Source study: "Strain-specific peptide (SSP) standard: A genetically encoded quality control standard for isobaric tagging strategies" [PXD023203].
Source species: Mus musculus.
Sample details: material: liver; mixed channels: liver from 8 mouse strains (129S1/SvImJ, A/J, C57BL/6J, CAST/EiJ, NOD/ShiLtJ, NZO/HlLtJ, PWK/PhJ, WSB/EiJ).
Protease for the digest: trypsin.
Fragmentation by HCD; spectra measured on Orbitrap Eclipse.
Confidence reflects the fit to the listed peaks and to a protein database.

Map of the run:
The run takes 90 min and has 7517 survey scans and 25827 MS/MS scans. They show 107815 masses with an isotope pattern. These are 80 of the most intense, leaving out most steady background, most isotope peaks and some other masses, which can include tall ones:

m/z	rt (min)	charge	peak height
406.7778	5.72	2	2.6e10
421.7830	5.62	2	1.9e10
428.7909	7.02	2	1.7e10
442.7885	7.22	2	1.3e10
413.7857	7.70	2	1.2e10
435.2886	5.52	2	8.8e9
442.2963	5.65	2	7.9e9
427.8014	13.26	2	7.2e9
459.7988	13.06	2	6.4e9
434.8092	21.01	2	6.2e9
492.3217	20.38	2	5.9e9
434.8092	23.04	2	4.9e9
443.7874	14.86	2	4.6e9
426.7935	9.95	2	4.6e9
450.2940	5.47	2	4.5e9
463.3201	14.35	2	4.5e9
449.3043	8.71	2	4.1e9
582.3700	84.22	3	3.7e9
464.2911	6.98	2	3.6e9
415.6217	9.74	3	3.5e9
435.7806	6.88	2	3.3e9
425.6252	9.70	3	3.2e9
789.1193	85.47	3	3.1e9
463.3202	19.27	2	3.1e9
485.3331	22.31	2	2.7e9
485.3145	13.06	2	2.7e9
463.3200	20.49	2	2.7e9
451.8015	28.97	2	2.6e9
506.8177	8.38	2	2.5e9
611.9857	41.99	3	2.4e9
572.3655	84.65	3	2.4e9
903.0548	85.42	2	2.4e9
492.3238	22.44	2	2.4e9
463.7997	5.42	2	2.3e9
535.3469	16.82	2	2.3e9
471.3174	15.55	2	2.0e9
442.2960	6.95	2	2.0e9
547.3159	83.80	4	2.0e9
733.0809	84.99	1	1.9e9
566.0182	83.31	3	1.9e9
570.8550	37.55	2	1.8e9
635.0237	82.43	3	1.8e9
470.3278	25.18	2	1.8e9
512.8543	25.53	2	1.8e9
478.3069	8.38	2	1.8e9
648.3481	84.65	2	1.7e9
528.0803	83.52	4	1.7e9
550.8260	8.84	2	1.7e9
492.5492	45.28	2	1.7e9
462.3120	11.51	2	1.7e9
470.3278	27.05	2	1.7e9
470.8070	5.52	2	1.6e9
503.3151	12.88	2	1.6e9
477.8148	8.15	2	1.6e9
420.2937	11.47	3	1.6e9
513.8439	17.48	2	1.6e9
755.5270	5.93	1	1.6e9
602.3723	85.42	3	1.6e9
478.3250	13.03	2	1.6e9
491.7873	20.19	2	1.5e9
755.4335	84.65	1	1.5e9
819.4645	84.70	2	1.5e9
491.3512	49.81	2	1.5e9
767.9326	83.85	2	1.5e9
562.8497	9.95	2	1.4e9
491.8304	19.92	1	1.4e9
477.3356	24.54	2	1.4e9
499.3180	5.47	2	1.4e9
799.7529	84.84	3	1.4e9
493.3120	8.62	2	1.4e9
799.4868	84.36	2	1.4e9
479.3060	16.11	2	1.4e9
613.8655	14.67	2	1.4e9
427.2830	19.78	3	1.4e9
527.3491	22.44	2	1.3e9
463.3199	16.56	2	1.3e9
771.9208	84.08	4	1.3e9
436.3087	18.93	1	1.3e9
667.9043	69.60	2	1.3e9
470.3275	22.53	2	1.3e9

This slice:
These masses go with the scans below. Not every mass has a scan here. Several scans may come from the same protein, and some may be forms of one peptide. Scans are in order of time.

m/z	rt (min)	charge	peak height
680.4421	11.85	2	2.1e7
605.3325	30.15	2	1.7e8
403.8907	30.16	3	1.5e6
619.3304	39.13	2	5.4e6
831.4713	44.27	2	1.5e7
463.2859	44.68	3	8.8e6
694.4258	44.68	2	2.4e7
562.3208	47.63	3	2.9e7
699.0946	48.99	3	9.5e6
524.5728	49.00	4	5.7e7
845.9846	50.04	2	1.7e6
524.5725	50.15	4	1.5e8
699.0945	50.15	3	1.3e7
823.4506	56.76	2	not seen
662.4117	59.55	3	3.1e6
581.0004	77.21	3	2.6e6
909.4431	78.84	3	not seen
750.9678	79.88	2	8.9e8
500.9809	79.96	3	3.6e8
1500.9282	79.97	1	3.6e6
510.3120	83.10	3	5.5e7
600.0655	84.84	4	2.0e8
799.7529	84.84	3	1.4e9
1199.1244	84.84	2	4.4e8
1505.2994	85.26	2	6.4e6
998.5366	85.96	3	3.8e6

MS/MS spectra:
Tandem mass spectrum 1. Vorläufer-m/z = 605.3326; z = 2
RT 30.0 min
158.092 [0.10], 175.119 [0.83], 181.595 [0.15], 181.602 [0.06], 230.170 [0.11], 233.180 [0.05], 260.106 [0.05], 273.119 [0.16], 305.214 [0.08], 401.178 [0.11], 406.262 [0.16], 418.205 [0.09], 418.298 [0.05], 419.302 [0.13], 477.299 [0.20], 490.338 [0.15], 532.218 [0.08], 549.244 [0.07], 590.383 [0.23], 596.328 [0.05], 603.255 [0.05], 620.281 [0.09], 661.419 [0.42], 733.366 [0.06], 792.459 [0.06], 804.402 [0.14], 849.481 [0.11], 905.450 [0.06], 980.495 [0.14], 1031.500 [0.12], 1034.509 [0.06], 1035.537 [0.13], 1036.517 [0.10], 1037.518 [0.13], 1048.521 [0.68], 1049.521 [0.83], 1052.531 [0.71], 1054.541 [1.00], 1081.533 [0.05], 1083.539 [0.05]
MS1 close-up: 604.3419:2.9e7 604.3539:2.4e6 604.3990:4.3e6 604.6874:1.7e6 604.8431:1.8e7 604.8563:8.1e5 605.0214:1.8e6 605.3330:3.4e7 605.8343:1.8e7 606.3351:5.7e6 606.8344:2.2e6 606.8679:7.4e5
Sequences that fit:
1. [+304.2071]-TALAMGADR (0.99)
What each peak is: 175.119: y1; 418.205: y4; 549.244: y5; 620.281: y6; 733.366: y7; 804.402: y8; 406.262: b1; 477.299: b2; 590.383: b3; 661.419: b4; 792.459: b5; 849.481: b6; 1035.537: b8; 158.092: y1-NH3; 273.119: y2-NH3; 401.178: y4-NH3; 532.218: y5-NH3; 603.255: y6-NH3; 596.328: p-H2O 2+; 260.106: int(AMG); 305.214: tag ion

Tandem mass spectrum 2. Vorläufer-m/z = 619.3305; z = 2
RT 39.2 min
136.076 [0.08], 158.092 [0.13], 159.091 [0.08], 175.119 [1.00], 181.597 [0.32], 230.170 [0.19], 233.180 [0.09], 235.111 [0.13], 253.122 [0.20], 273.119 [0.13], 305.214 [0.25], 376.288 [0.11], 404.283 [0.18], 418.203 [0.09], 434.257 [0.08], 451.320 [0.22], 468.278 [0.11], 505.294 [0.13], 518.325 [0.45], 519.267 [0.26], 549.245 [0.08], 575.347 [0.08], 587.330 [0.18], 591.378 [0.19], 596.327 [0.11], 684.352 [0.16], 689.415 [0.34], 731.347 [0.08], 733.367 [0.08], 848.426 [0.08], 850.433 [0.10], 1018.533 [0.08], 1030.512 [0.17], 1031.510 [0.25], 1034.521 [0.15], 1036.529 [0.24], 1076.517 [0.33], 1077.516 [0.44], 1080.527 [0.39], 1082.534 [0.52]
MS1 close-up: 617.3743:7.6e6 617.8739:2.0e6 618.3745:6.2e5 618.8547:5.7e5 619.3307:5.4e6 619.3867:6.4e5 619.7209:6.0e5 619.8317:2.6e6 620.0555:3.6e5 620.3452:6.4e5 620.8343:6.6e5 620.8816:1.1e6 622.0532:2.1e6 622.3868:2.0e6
Against scan 1, the neutral mass is about 28.00 Da heavier. Recurring here: scan 1's y1, y4, y5 and y7. Moved by the same mass: that scan's b1 to 434.257, b2 to 505.294, b4 to 689.415.
Sequences that fit:
1. [+304.2071]-T[+27.9949]ALAMGADR (0.90)
What each peak is: 175.119: y1; 418.203: y4; 549.245: y5; 733.367: y7; 434.257: b1; 505.294: b2; 689.415: b4; 158.092: y1-NH3; 273.119: y2-NH3; 305.214: tag ion

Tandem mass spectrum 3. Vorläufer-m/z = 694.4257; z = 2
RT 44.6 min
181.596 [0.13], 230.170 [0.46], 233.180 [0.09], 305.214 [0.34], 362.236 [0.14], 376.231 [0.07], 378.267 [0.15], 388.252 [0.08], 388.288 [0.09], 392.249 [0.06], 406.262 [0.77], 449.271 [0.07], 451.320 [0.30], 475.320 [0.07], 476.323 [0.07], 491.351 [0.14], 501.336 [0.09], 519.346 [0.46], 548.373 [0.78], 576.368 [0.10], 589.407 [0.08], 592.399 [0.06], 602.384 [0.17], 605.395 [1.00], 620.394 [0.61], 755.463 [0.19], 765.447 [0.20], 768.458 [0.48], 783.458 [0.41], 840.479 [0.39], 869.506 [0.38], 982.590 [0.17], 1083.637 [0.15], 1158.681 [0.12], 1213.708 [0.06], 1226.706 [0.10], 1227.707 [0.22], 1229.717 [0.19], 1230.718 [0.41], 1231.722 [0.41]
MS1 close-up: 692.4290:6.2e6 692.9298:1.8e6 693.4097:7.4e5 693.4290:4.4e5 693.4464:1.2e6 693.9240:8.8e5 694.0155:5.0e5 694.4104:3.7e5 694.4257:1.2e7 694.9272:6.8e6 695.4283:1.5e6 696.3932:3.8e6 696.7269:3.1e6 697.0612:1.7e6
Sequences that fit:
1. [+304.2071]-TITYGPK[+304.2071] (0.99)
What each peak is: 451.320: y1; 548.373: y2; 605.395: y3; 768.458: y4; 869.506: y5; 982.590: y6; 406.262: b1; 519.346: b2; 620.394: b3; 783.458: b4; 840.479: b5; 501.336: b2-H2O; 602.384: b3-H2O; 765.447: b4-H2O; 378.267: a1; 491.351: a2; 592.399: a3; 755.463: a4; 305.214: tag ion

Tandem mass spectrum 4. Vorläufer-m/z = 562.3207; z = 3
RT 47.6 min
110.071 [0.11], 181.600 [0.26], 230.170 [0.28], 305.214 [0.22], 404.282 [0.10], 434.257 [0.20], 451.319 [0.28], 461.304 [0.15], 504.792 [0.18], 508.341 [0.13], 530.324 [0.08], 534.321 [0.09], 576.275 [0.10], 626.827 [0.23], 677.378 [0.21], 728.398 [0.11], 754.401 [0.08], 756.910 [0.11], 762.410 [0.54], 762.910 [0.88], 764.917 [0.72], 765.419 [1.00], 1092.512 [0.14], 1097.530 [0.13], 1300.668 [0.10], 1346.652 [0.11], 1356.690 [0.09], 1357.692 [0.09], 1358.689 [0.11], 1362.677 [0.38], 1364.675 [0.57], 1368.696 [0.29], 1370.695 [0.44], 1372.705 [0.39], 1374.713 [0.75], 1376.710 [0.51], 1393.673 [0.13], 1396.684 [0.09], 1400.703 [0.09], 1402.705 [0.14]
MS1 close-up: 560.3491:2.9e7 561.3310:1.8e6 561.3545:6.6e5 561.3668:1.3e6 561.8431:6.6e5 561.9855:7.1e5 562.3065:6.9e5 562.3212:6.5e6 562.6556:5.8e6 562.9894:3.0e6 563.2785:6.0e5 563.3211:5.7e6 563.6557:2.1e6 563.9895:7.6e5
Sequences that fit:
1. [+304.2071]-GVSEIVHEGK[+304.2071] with a sodium ion in place of a proton (+21.982 Da) (unlocalised) (0.40)
What each peak is: 451.319: y1; 508.341: y2; 504.792: y6 2+; 461.304: b2; 677.378: b4; 530.324: b3-H2O; 110.071: H immonium; 305.214: tag ion

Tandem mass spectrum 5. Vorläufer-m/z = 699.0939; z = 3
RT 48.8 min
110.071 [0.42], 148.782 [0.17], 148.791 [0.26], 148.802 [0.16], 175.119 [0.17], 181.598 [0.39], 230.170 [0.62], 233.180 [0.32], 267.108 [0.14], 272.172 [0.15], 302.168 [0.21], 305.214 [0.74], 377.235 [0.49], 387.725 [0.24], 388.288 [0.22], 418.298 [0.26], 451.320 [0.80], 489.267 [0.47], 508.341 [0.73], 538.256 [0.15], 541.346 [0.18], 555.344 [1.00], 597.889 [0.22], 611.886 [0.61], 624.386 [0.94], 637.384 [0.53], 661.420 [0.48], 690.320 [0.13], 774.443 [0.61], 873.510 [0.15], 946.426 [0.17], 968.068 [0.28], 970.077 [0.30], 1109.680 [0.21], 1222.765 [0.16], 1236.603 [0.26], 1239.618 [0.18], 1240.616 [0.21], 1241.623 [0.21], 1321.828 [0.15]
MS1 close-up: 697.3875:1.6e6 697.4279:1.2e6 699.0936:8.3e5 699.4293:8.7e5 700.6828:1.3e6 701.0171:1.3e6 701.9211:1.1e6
Sequences that fit:
1. [+304.2071]-K[+304.2071]GVSEIVHEGK[+304.2071] (0.99)
What each peak is: 451.320: y1; 508.341: y2; 637.384: y3; 774.443: y4; 387.725: y4 2+; 873.510: y5; 1109.680: b5; 555.344: b5 2+; 1222.765: b6; 611.886: b6 2+; 1321.828: b7; 661.420: b7 2+; 267.108: int(HE); 110.071: H immonium; 305.214: tag ion

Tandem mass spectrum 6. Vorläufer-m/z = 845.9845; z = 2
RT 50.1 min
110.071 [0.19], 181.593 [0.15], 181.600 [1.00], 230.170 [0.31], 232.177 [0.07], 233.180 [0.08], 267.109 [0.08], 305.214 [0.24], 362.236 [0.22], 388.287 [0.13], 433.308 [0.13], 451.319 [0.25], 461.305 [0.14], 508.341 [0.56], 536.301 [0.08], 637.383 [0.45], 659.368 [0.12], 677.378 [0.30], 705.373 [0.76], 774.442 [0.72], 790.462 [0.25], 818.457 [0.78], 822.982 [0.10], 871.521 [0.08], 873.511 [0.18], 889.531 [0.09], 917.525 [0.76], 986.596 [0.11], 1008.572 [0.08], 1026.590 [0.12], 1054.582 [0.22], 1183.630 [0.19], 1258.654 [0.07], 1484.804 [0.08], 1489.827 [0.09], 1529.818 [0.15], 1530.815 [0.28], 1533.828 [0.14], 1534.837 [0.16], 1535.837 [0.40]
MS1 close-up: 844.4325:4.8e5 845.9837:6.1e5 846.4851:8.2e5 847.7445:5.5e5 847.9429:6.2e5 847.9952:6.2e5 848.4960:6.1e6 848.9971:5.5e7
Against scan 5, the neutral mass is about 404.31 Da lighter. Shared peaks include scan 5's y1, y2, y3, y4 and y5. Shifted by that mass: that scan's b5 to 705.373 (b4 here), b6 to 818.457 (b5 here), b7 to 917.525 (b6 here).
Sequences that fit:
1. [+304.2071]-GVS[+27.9949]EIVHEGK[+304.2071] (0.85)
What each peak is: 451.319: y1; 508.341: y2; 637.383: y3; 774.442: y4; 873.511: y5; 986.596: y6; 362.236: b1; 461.305: b2; 705.373: b4; 818.457: b5; 917.525: b6; 1054.582: b7; 1183.630: b8; 433.308: a2; 677.378: a4; 790.462: a5; 889.531: a6; 1026.590: a7; 267.109: int(HE); 110.071: H immonium; 305.214: tag ion

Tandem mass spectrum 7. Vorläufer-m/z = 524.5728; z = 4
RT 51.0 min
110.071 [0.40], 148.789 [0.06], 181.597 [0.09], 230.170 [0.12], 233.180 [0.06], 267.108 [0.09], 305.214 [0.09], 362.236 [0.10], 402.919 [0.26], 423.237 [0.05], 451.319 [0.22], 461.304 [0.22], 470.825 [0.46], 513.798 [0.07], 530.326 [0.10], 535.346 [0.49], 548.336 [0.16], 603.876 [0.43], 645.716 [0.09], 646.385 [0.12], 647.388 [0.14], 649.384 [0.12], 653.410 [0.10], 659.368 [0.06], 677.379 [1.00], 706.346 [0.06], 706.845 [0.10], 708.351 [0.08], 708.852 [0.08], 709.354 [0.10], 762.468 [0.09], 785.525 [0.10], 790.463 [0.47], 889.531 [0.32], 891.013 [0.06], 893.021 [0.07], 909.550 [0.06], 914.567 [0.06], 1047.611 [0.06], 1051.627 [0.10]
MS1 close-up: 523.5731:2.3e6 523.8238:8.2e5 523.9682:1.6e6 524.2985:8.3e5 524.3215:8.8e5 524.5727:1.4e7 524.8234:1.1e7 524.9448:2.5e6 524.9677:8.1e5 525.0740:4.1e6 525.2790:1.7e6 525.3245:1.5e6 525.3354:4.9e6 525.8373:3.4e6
Compared with scan 6, the neutral mass is about 404.31 Da heavier. Shared peaks include scan 6's b1, b2 and y1.
Sequences that fit:
1. [+304.2071]-GVSEIVHEGK[+304.2071]K[+304.2071] (0.99)
What each peak is: 451.319: y1; 470.825: y3 2+; 535.346: y4 2+; 603.876: y5 2+; 402.919: y5 3+; 653.410: y6 2+; 362.236: b1; 461.304: b2; 548.336: b3; 677.379: b4; 790.463: b5; 889.531: b6; 513.798: b7 2+; 530.326: b3-H2O; 659.368: b4-H2O; 649.384: a4; 762.468: a5; 267.108: int(HE); 110.071: H immonium; 305.214: tag ion

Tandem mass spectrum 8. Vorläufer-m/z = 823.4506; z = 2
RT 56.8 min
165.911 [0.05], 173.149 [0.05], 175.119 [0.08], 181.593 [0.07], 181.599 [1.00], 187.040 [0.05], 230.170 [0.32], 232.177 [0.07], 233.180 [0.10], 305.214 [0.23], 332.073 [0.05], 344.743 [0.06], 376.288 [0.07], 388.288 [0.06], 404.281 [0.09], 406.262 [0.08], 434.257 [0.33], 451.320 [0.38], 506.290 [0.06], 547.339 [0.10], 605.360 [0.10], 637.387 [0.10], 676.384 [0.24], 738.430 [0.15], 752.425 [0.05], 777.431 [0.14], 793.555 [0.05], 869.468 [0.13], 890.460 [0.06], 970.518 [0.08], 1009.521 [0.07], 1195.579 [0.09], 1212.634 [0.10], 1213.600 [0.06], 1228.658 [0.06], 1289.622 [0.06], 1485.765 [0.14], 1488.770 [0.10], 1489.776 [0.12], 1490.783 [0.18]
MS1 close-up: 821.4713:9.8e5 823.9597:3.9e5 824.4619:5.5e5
Sequences that fit:
1. [+304.2071]-ELETMTGEK[+304.2071] (0.99)
What each peak is: 451.320: y1; 637.387: y3; 738.430: y4; 869.468: y5; 970.518: y6; 1212.634: y8; 434.257: b1; 547.339: b2; 676.384: b3; 777.431: b4; 1009.521: b6; 1195.579: b8; 890.460: b5-H2O; 406.262: a1; 305.214: tag ion

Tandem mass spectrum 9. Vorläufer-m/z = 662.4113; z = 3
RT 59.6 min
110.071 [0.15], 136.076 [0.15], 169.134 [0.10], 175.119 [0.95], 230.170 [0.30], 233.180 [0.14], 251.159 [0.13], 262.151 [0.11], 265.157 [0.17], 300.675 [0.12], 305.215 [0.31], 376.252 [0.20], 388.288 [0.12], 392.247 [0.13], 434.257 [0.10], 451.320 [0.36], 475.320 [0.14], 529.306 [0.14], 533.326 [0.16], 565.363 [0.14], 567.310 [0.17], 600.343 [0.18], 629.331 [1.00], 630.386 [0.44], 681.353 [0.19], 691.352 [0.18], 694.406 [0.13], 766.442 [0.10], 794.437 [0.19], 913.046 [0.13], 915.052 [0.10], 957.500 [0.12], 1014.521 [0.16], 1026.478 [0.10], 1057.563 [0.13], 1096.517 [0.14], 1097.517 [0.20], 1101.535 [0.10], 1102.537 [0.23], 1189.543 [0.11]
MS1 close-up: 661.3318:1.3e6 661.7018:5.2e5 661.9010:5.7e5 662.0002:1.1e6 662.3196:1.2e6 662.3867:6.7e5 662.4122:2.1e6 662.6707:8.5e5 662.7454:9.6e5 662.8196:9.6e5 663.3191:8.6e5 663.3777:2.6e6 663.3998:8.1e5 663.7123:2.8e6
Sequences that fit:
1. [+304.2071]-AVVK[+304.2071]LEGDNK[+304.2071] (0.90)
What each peak is: 451.320: y1; 565.363: y2; 376.252: b1; 475.320: b2; 305.215: tag ion

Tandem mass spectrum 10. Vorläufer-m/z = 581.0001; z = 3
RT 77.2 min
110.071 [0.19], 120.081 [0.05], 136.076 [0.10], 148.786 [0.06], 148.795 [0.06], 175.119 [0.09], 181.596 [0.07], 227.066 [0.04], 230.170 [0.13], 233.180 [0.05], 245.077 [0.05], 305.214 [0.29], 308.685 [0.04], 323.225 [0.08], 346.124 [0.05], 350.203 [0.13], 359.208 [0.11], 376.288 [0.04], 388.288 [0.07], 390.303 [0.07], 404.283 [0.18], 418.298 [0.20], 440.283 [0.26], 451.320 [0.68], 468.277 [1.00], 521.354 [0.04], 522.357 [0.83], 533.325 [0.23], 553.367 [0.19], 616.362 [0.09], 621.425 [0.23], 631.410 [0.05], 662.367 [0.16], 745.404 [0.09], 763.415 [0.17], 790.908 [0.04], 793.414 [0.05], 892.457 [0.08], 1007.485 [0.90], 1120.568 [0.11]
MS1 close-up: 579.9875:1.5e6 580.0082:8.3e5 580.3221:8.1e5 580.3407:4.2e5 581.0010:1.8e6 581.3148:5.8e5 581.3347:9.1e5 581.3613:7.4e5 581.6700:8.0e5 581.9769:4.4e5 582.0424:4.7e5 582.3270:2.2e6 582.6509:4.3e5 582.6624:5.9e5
Sequences that fit:
1. [+304.2071]-VET[+27.9949]TEDLVAK[+304.2071] (0.75)
2. [+304.2071]-VETT[+27.9949]EDLVAK[+304.2071] (0.15)
Same sequence; the site is what is uncertain.
What each peak is (best match): 451.320: y1; 522.357: y2; 621.425: y3; 404.283: b1; 533.325: b2; 662.367: b3; 763.415: b4; 892.457: b5; 1007.485: b6; 1120.568: b7; 745.404: b4-H2O; 376.288: a1; 227.066: int(ED-H2O); 245.077: int(ED); 346.124: int(TED); 305.214: tag ion

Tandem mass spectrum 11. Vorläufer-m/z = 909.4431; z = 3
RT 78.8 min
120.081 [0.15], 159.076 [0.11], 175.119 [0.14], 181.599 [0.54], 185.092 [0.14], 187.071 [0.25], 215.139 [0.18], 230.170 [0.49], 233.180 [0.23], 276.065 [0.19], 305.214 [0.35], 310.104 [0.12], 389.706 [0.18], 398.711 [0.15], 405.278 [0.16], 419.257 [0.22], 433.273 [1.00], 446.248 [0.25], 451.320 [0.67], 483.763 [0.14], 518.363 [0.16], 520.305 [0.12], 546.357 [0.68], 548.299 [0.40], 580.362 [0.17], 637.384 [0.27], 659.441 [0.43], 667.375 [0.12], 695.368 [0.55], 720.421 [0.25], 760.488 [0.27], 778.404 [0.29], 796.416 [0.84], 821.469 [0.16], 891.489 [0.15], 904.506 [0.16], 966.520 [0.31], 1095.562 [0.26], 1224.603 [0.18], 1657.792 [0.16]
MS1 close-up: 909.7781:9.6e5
Sequences that fit:
1. [+304.2071]-NEFTLGEEC[+57.0215]ELETMTGEK[+304.2071] picked at isotope +1 (0.99)
What each peak is: 451.320: y1; 580.362: y2; 637.384: y3; 419.257: b1; 548.299: b2; 695.368: b3; 796.416: b4; 966.520: b6; 1095.562: b7; 1224.603: b8; 720.421: y4-H2O; 778.404: b4-H2O; 891.489: b5-H2O; 520.305: a2; 667.375: a3; 159.076: int(TG); 187.071: int(GE); 215.139: int(TL); 120.081: F immonium; 305.214: tag ion

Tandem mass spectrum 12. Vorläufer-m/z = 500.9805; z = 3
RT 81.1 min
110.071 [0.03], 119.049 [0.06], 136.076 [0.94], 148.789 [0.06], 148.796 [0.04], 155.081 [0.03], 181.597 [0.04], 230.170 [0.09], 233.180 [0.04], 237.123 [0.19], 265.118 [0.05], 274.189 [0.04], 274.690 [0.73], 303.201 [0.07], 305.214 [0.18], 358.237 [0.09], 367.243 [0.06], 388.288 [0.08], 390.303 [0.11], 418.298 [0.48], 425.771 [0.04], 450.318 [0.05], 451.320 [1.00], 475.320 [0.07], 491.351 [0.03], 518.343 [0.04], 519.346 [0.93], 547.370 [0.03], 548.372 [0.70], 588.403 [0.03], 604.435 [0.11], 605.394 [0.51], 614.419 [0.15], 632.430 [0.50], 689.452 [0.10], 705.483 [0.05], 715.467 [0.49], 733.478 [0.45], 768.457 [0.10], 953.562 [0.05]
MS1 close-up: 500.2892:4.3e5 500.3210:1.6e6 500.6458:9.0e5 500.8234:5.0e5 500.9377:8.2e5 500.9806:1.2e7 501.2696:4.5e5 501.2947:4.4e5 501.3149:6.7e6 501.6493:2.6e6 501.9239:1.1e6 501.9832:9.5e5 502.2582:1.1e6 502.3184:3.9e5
Relative to scan 3, the neutral mass is about 113.08 Da heavier. Shared peaks include scan 3's y1, y2, y3 and y4. Moved by the same mass: scan 3's b1 to 519.346 (b2 here), b2 to 632.430 (b3 here), b3 to 733.478 (b4 here), b5 to 953.562 (b6 here).
Sequences that fit:
1. [+304.2071]-LTITYGPK[+304.2071] (0.99)
What each peak is: 451.320: y1; 548.372: y2; 274.690: y2 2+; 605.394: y3; 303.201: y3 2+; 768.457: y4; 418.298: b1; 519.346: b2; 632.430: b3; 733.478: b4; 953.562: b6; 614.419: b3-H2O; 715.467: b4-H2O; 390.303: a1; 491.351: a2; 604.435: a3; 705.483: a4; 155.081: int(GP); 237.123: int(TY-CO); 265.118: int(TY); 136.076: Y immonium; 305.214: tag ion

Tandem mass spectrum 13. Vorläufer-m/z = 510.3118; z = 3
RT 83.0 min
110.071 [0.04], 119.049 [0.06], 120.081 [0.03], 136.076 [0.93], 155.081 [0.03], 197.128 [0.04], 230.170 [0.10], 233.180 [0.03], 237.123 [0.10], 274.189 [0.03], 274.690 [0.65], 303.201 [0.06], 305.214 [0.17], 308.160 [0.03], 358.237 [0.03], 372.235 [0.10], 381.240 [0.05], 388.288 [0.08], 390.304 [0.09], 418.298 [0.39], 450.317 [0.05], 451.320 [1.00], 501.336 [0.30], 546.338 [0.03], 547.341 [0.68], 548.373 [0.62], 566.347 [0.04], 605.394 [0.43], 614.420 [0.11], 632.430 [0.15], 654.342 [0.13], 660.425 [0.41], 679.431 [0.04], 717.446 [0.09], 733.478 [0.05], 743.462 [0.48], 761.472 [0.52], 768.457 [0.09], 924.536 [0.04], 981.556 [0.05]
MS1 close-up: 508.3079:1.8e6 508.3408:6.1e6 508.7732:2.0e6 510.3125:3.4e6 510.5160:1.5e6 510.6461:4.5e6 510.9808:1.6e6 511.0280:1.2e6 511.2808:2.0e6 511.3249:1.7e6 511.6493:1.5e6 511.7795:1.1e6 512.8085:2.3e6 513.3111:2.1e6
Against scan 12, the neutral mass is about 27.99 Da heavier. The peaks in common include that scan's b1, b3, y1, y2, y2 2+, y3, y3 2+ and y4. Shifted by that mass: that scan's b4 to 761.472, b6 to 981.556.
Sequences that fit:
1. [+304.2071]-LTIT[+27.9949]YGPK[+304.2071] (0.60)
2. [+304.2071]-LT[+27.9949]ITYGPK[+304.2071] (0.30)
Same sequence; the site is what is uncertain.
What each peak is (best match): 451.320: y1; 548.373: y2; 274.690: y2 2+; 605.394: y3; 303.201: y3 2+; 768.457: y4; 418.298: b1; 632.430: b3; 761.472: b4; 924.536: b5; 981.556: b6; 501.336: b2-H2O; 614.420: b3-H2O; 743.462: b4-H2O; 390.304: a1; 733.478: a4; 155.081: int(GP); 136.076: Y immonium; 305.214: tag ion

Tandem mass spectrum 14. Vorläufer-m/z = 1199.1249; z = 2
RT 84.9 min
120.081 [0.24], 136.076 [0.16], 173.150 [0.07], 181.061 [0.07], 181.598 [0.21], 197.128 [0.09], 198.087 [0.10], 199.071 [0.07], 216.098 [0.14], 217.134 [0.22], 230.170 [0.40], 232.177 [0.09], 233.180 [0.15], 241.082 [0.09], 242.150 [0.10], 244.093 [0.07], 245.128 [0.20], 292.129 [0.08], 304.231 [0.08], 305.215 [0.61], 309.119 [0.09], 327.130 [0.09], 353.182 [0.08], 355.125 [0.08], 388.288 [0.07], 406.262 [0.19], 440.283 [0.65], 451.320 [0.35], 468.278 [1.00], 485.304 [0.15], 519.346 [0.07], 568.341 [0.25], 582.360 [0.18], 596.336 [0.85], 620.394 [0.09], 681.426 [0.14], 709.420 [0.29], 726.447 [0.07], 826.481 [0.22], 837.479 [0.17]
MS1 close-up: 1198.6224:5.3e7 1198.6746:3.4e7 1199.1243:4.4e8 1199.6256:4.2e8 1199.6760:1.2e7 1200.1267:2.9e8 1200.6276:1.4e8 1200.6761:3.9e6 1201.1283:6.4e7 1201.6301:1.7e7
Sequences that fit:
1. [+304.2071]-YQLQSQENFEPFMK[+304.2071] (0.99)
What each peak is: 451.320: y1; 582.360: y2; 826.481: y4; 468.278: b1; 596.336: b2; 709.420: b3; 837.479: b4; 440.283: a1; 568.341: a2; 681.426: a3; 198.087: int(QS-H2O); 216.098: int(QS); 217.134: int(PF-CO); 242.150: int(QL); 244.093: int(EN); 245.128: int(PF); 120.081: F immonium; 136.076: Y immonium; 305.215: tag ion

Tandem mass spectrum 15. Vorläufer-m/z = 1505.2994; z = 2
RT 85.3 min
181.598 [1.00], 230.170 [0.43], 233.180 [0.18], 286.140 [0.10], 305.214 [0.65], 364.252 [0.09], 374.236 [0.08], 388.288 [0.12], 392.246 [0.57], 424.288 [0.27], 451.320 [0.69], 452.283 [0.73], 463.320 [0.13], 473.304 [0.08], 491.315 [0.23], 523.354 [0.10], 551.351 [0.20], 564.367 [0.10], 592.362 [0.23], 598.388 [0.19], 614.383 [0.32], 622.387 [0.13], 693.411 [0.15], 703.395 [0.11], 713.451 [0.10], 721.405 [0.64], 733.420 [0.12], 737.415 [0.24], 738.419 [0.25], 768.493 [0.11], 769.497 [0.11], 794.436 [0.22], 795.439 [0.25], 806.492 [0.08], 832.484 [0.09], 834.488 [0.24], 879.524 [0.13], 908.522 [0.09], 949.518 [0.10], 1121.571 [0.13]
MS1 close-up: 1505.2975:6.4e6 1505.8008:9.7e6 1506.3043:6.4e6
Sequences that fit:
1. [+304.2071]-SVTELNGDTITNTM[+15.9949]TLGDIVYK[+304.2071] (0.90)
What each peak is: 451.320: y1; 614.383: y2; 713.451: y3; 392.246: b1; 491.315: b2; 592.362: b3; 721.405: b4; 834.488: b5; 473.304: b2-H2O; 703.395: b4-H2O; 364.252: a1; 463.320: a2; 564.367: a3; 693.411: a4; 806.492: a5; 286.140: int(LGD); 305.214: tag ion

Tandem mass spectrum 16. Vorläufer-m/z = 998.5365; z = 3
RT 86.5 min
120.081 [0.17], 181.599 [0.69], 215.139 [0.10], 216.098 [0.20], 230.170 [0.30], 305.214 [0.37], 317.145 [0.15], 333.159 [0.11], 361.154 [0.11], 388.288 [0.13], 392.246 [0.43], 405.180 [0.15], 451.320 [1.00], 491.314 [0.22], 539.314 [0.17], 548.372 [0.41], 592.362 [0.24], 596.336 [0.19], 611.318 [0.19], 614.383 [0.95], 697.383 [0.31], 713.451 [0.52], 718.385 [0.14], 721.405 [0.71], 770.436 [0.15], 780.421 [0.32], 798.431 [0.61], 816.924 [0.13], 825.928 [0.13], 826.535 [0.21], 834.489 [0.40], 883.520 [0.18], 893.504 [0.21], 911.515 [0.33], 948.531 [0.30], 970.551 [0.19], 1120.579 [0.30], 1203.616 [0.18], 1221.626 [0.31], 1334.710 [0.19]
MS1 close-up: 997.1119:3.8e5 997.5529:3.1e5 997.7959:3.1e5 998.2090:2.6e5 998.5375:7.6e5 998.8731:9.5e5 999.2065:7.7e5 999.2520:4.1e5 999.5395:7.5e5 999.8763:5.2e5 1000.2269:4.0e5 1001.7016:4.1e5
Compared with scan 15, the neutral mass is about 16.00 Da lighter. Recurring here: scan 15's b1, b2, b3, b4, b5, y1, y2 and y3.
Sequences that fit:
1. [+304.2071]-SVTELNGDTITNTMTLGDIVYK[+304.2071] (0.99)
What each peak is: 451.320: y1; 614.383: y2; 713.451: y3; 826.535: y4; 392.246: b1; 491.314: b2; 592.362: b3; 721.405: b4; 834.489: b5; 948.531: b6; 1120.579: b8; 1221.626: b9; 1334.710: b10; 1203.616: b9-H2O; 215.139: int(TI); 216.098: int(TN); 317.145: int(TNT); 305.214: tag ion

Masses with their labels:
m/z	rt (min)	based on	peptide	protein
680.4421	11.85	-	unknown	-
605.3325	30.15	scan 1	[+304.2071]-TALAMGADR	Etfb
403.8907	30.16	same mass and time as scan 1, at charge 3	[+304.2071]-TALAMGADR	Etfb
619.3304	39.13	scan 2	[+304.2071]-T[+27.9949]ALAMGADR	Etfb
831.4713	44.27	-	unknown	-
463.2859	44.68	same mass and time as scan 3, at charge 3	[+304.2071]-TITYGPK[+304.2071]	Fabp1
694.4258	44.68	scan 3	[+304.2071]-TITYGPK[+304.2071]	Fabp1
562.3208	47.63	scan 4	[+304.2071]-GVSEIVHEGK[+304.2071] with a sodium ion in place of a proton (+21.982 Da); the site is not settled (only a guess)	Fabp1, if the peptide is right
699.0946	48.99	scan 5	[+304.2071]-K[+304.2071]GVSEIVHEGK[+304.2071]	Fabp1
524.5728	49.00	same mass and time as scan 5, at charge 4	[+304.2071]-K[+304.2071]GVSEIVHEGK[+304.2071]	Fabp1
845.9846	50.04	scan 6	[+304.2071]-GVS[+27.9949]EIVHEGK[+304.2071]	Fabp1
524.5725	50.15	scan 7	[+304.2071]-GVSEIVHEGK[+304.2071]K[+304.2071]	Fabp1
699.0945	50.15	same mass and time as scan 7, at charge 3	[+304.2071]-GVSEIVHEGK[+304.2071]K[+304.2071]	Fabp1
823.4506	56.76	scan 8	[+304.2071]-ELETMTGEK[+304.2071]	Fabp1
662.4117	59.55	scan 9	[+304.2071]-AVVK[+304.2071]LEGDNK[+304.2071]	Fabp1
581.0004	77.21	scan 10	[+304.2071]-VET[+27.9949]TEDLVAK[+304.2071] (site uncertain)	Etfb
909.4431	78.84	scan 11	[+304.2071]-NEFTLGEEC[+57.0215]ELETMTGEK[+304.2071] picked at isotope +1	Fabp1
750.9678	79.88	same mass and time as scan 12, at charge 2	[+304.2071]-LTITYGPK[+304.2071]	Fabp1
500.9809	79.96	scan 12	[+304.2071]-LTITYGPK[+304.2071]	Fabp1
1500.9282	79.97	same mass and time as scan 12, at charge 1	[+304.2071]-LTITYGPK[+304.2071]	Fabp1
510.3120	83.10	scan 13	[+304.2071]-LTIT[+27.9949]YGPK[+304.2071] (site uncertain)	Fabp1
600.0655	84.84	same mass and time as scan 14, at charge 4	[+304.2071]-YQLQSQENFEPFMK[+304.2071]	Fabp1
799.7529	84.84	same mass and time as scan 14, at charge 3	[+304.2071]-YQLQSQENFEPFMK[+304.2071]	Fabp1
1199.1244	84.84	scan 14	[+304.2071]-YQLQSQENFEPFMK[+304.2071]	Fabp1
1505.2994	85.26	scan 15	[+304.2071]-SVTELNGDTITNTM[+15.9949]TLGDIVYK[+304.2071]	Fabp1
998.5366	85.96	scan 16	[+304.2071]-SVTELNGDTITNTMTLGDIVYK[+304.2071]	Fabp1

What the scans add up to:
- Scans 1, 2 and 10: 2 peptides of Electron transfer flavoprotein subunit beta (Etfb, Q9DCW4). These scans cover residues 77-85 and 239-248 of its 255 residues.
- Scans 3, 5, 6, 7, 8, 9, 11, 12, 13, 14, 15 and 16: 10 peptides of Fatty acid-binding protein, liver (Fabp1, P12710). These scans cover residues 7-20, 36-47, 50-57, 61-78, 81-90 and 100-121 of its 127 residues. Scan 4 may belong here too.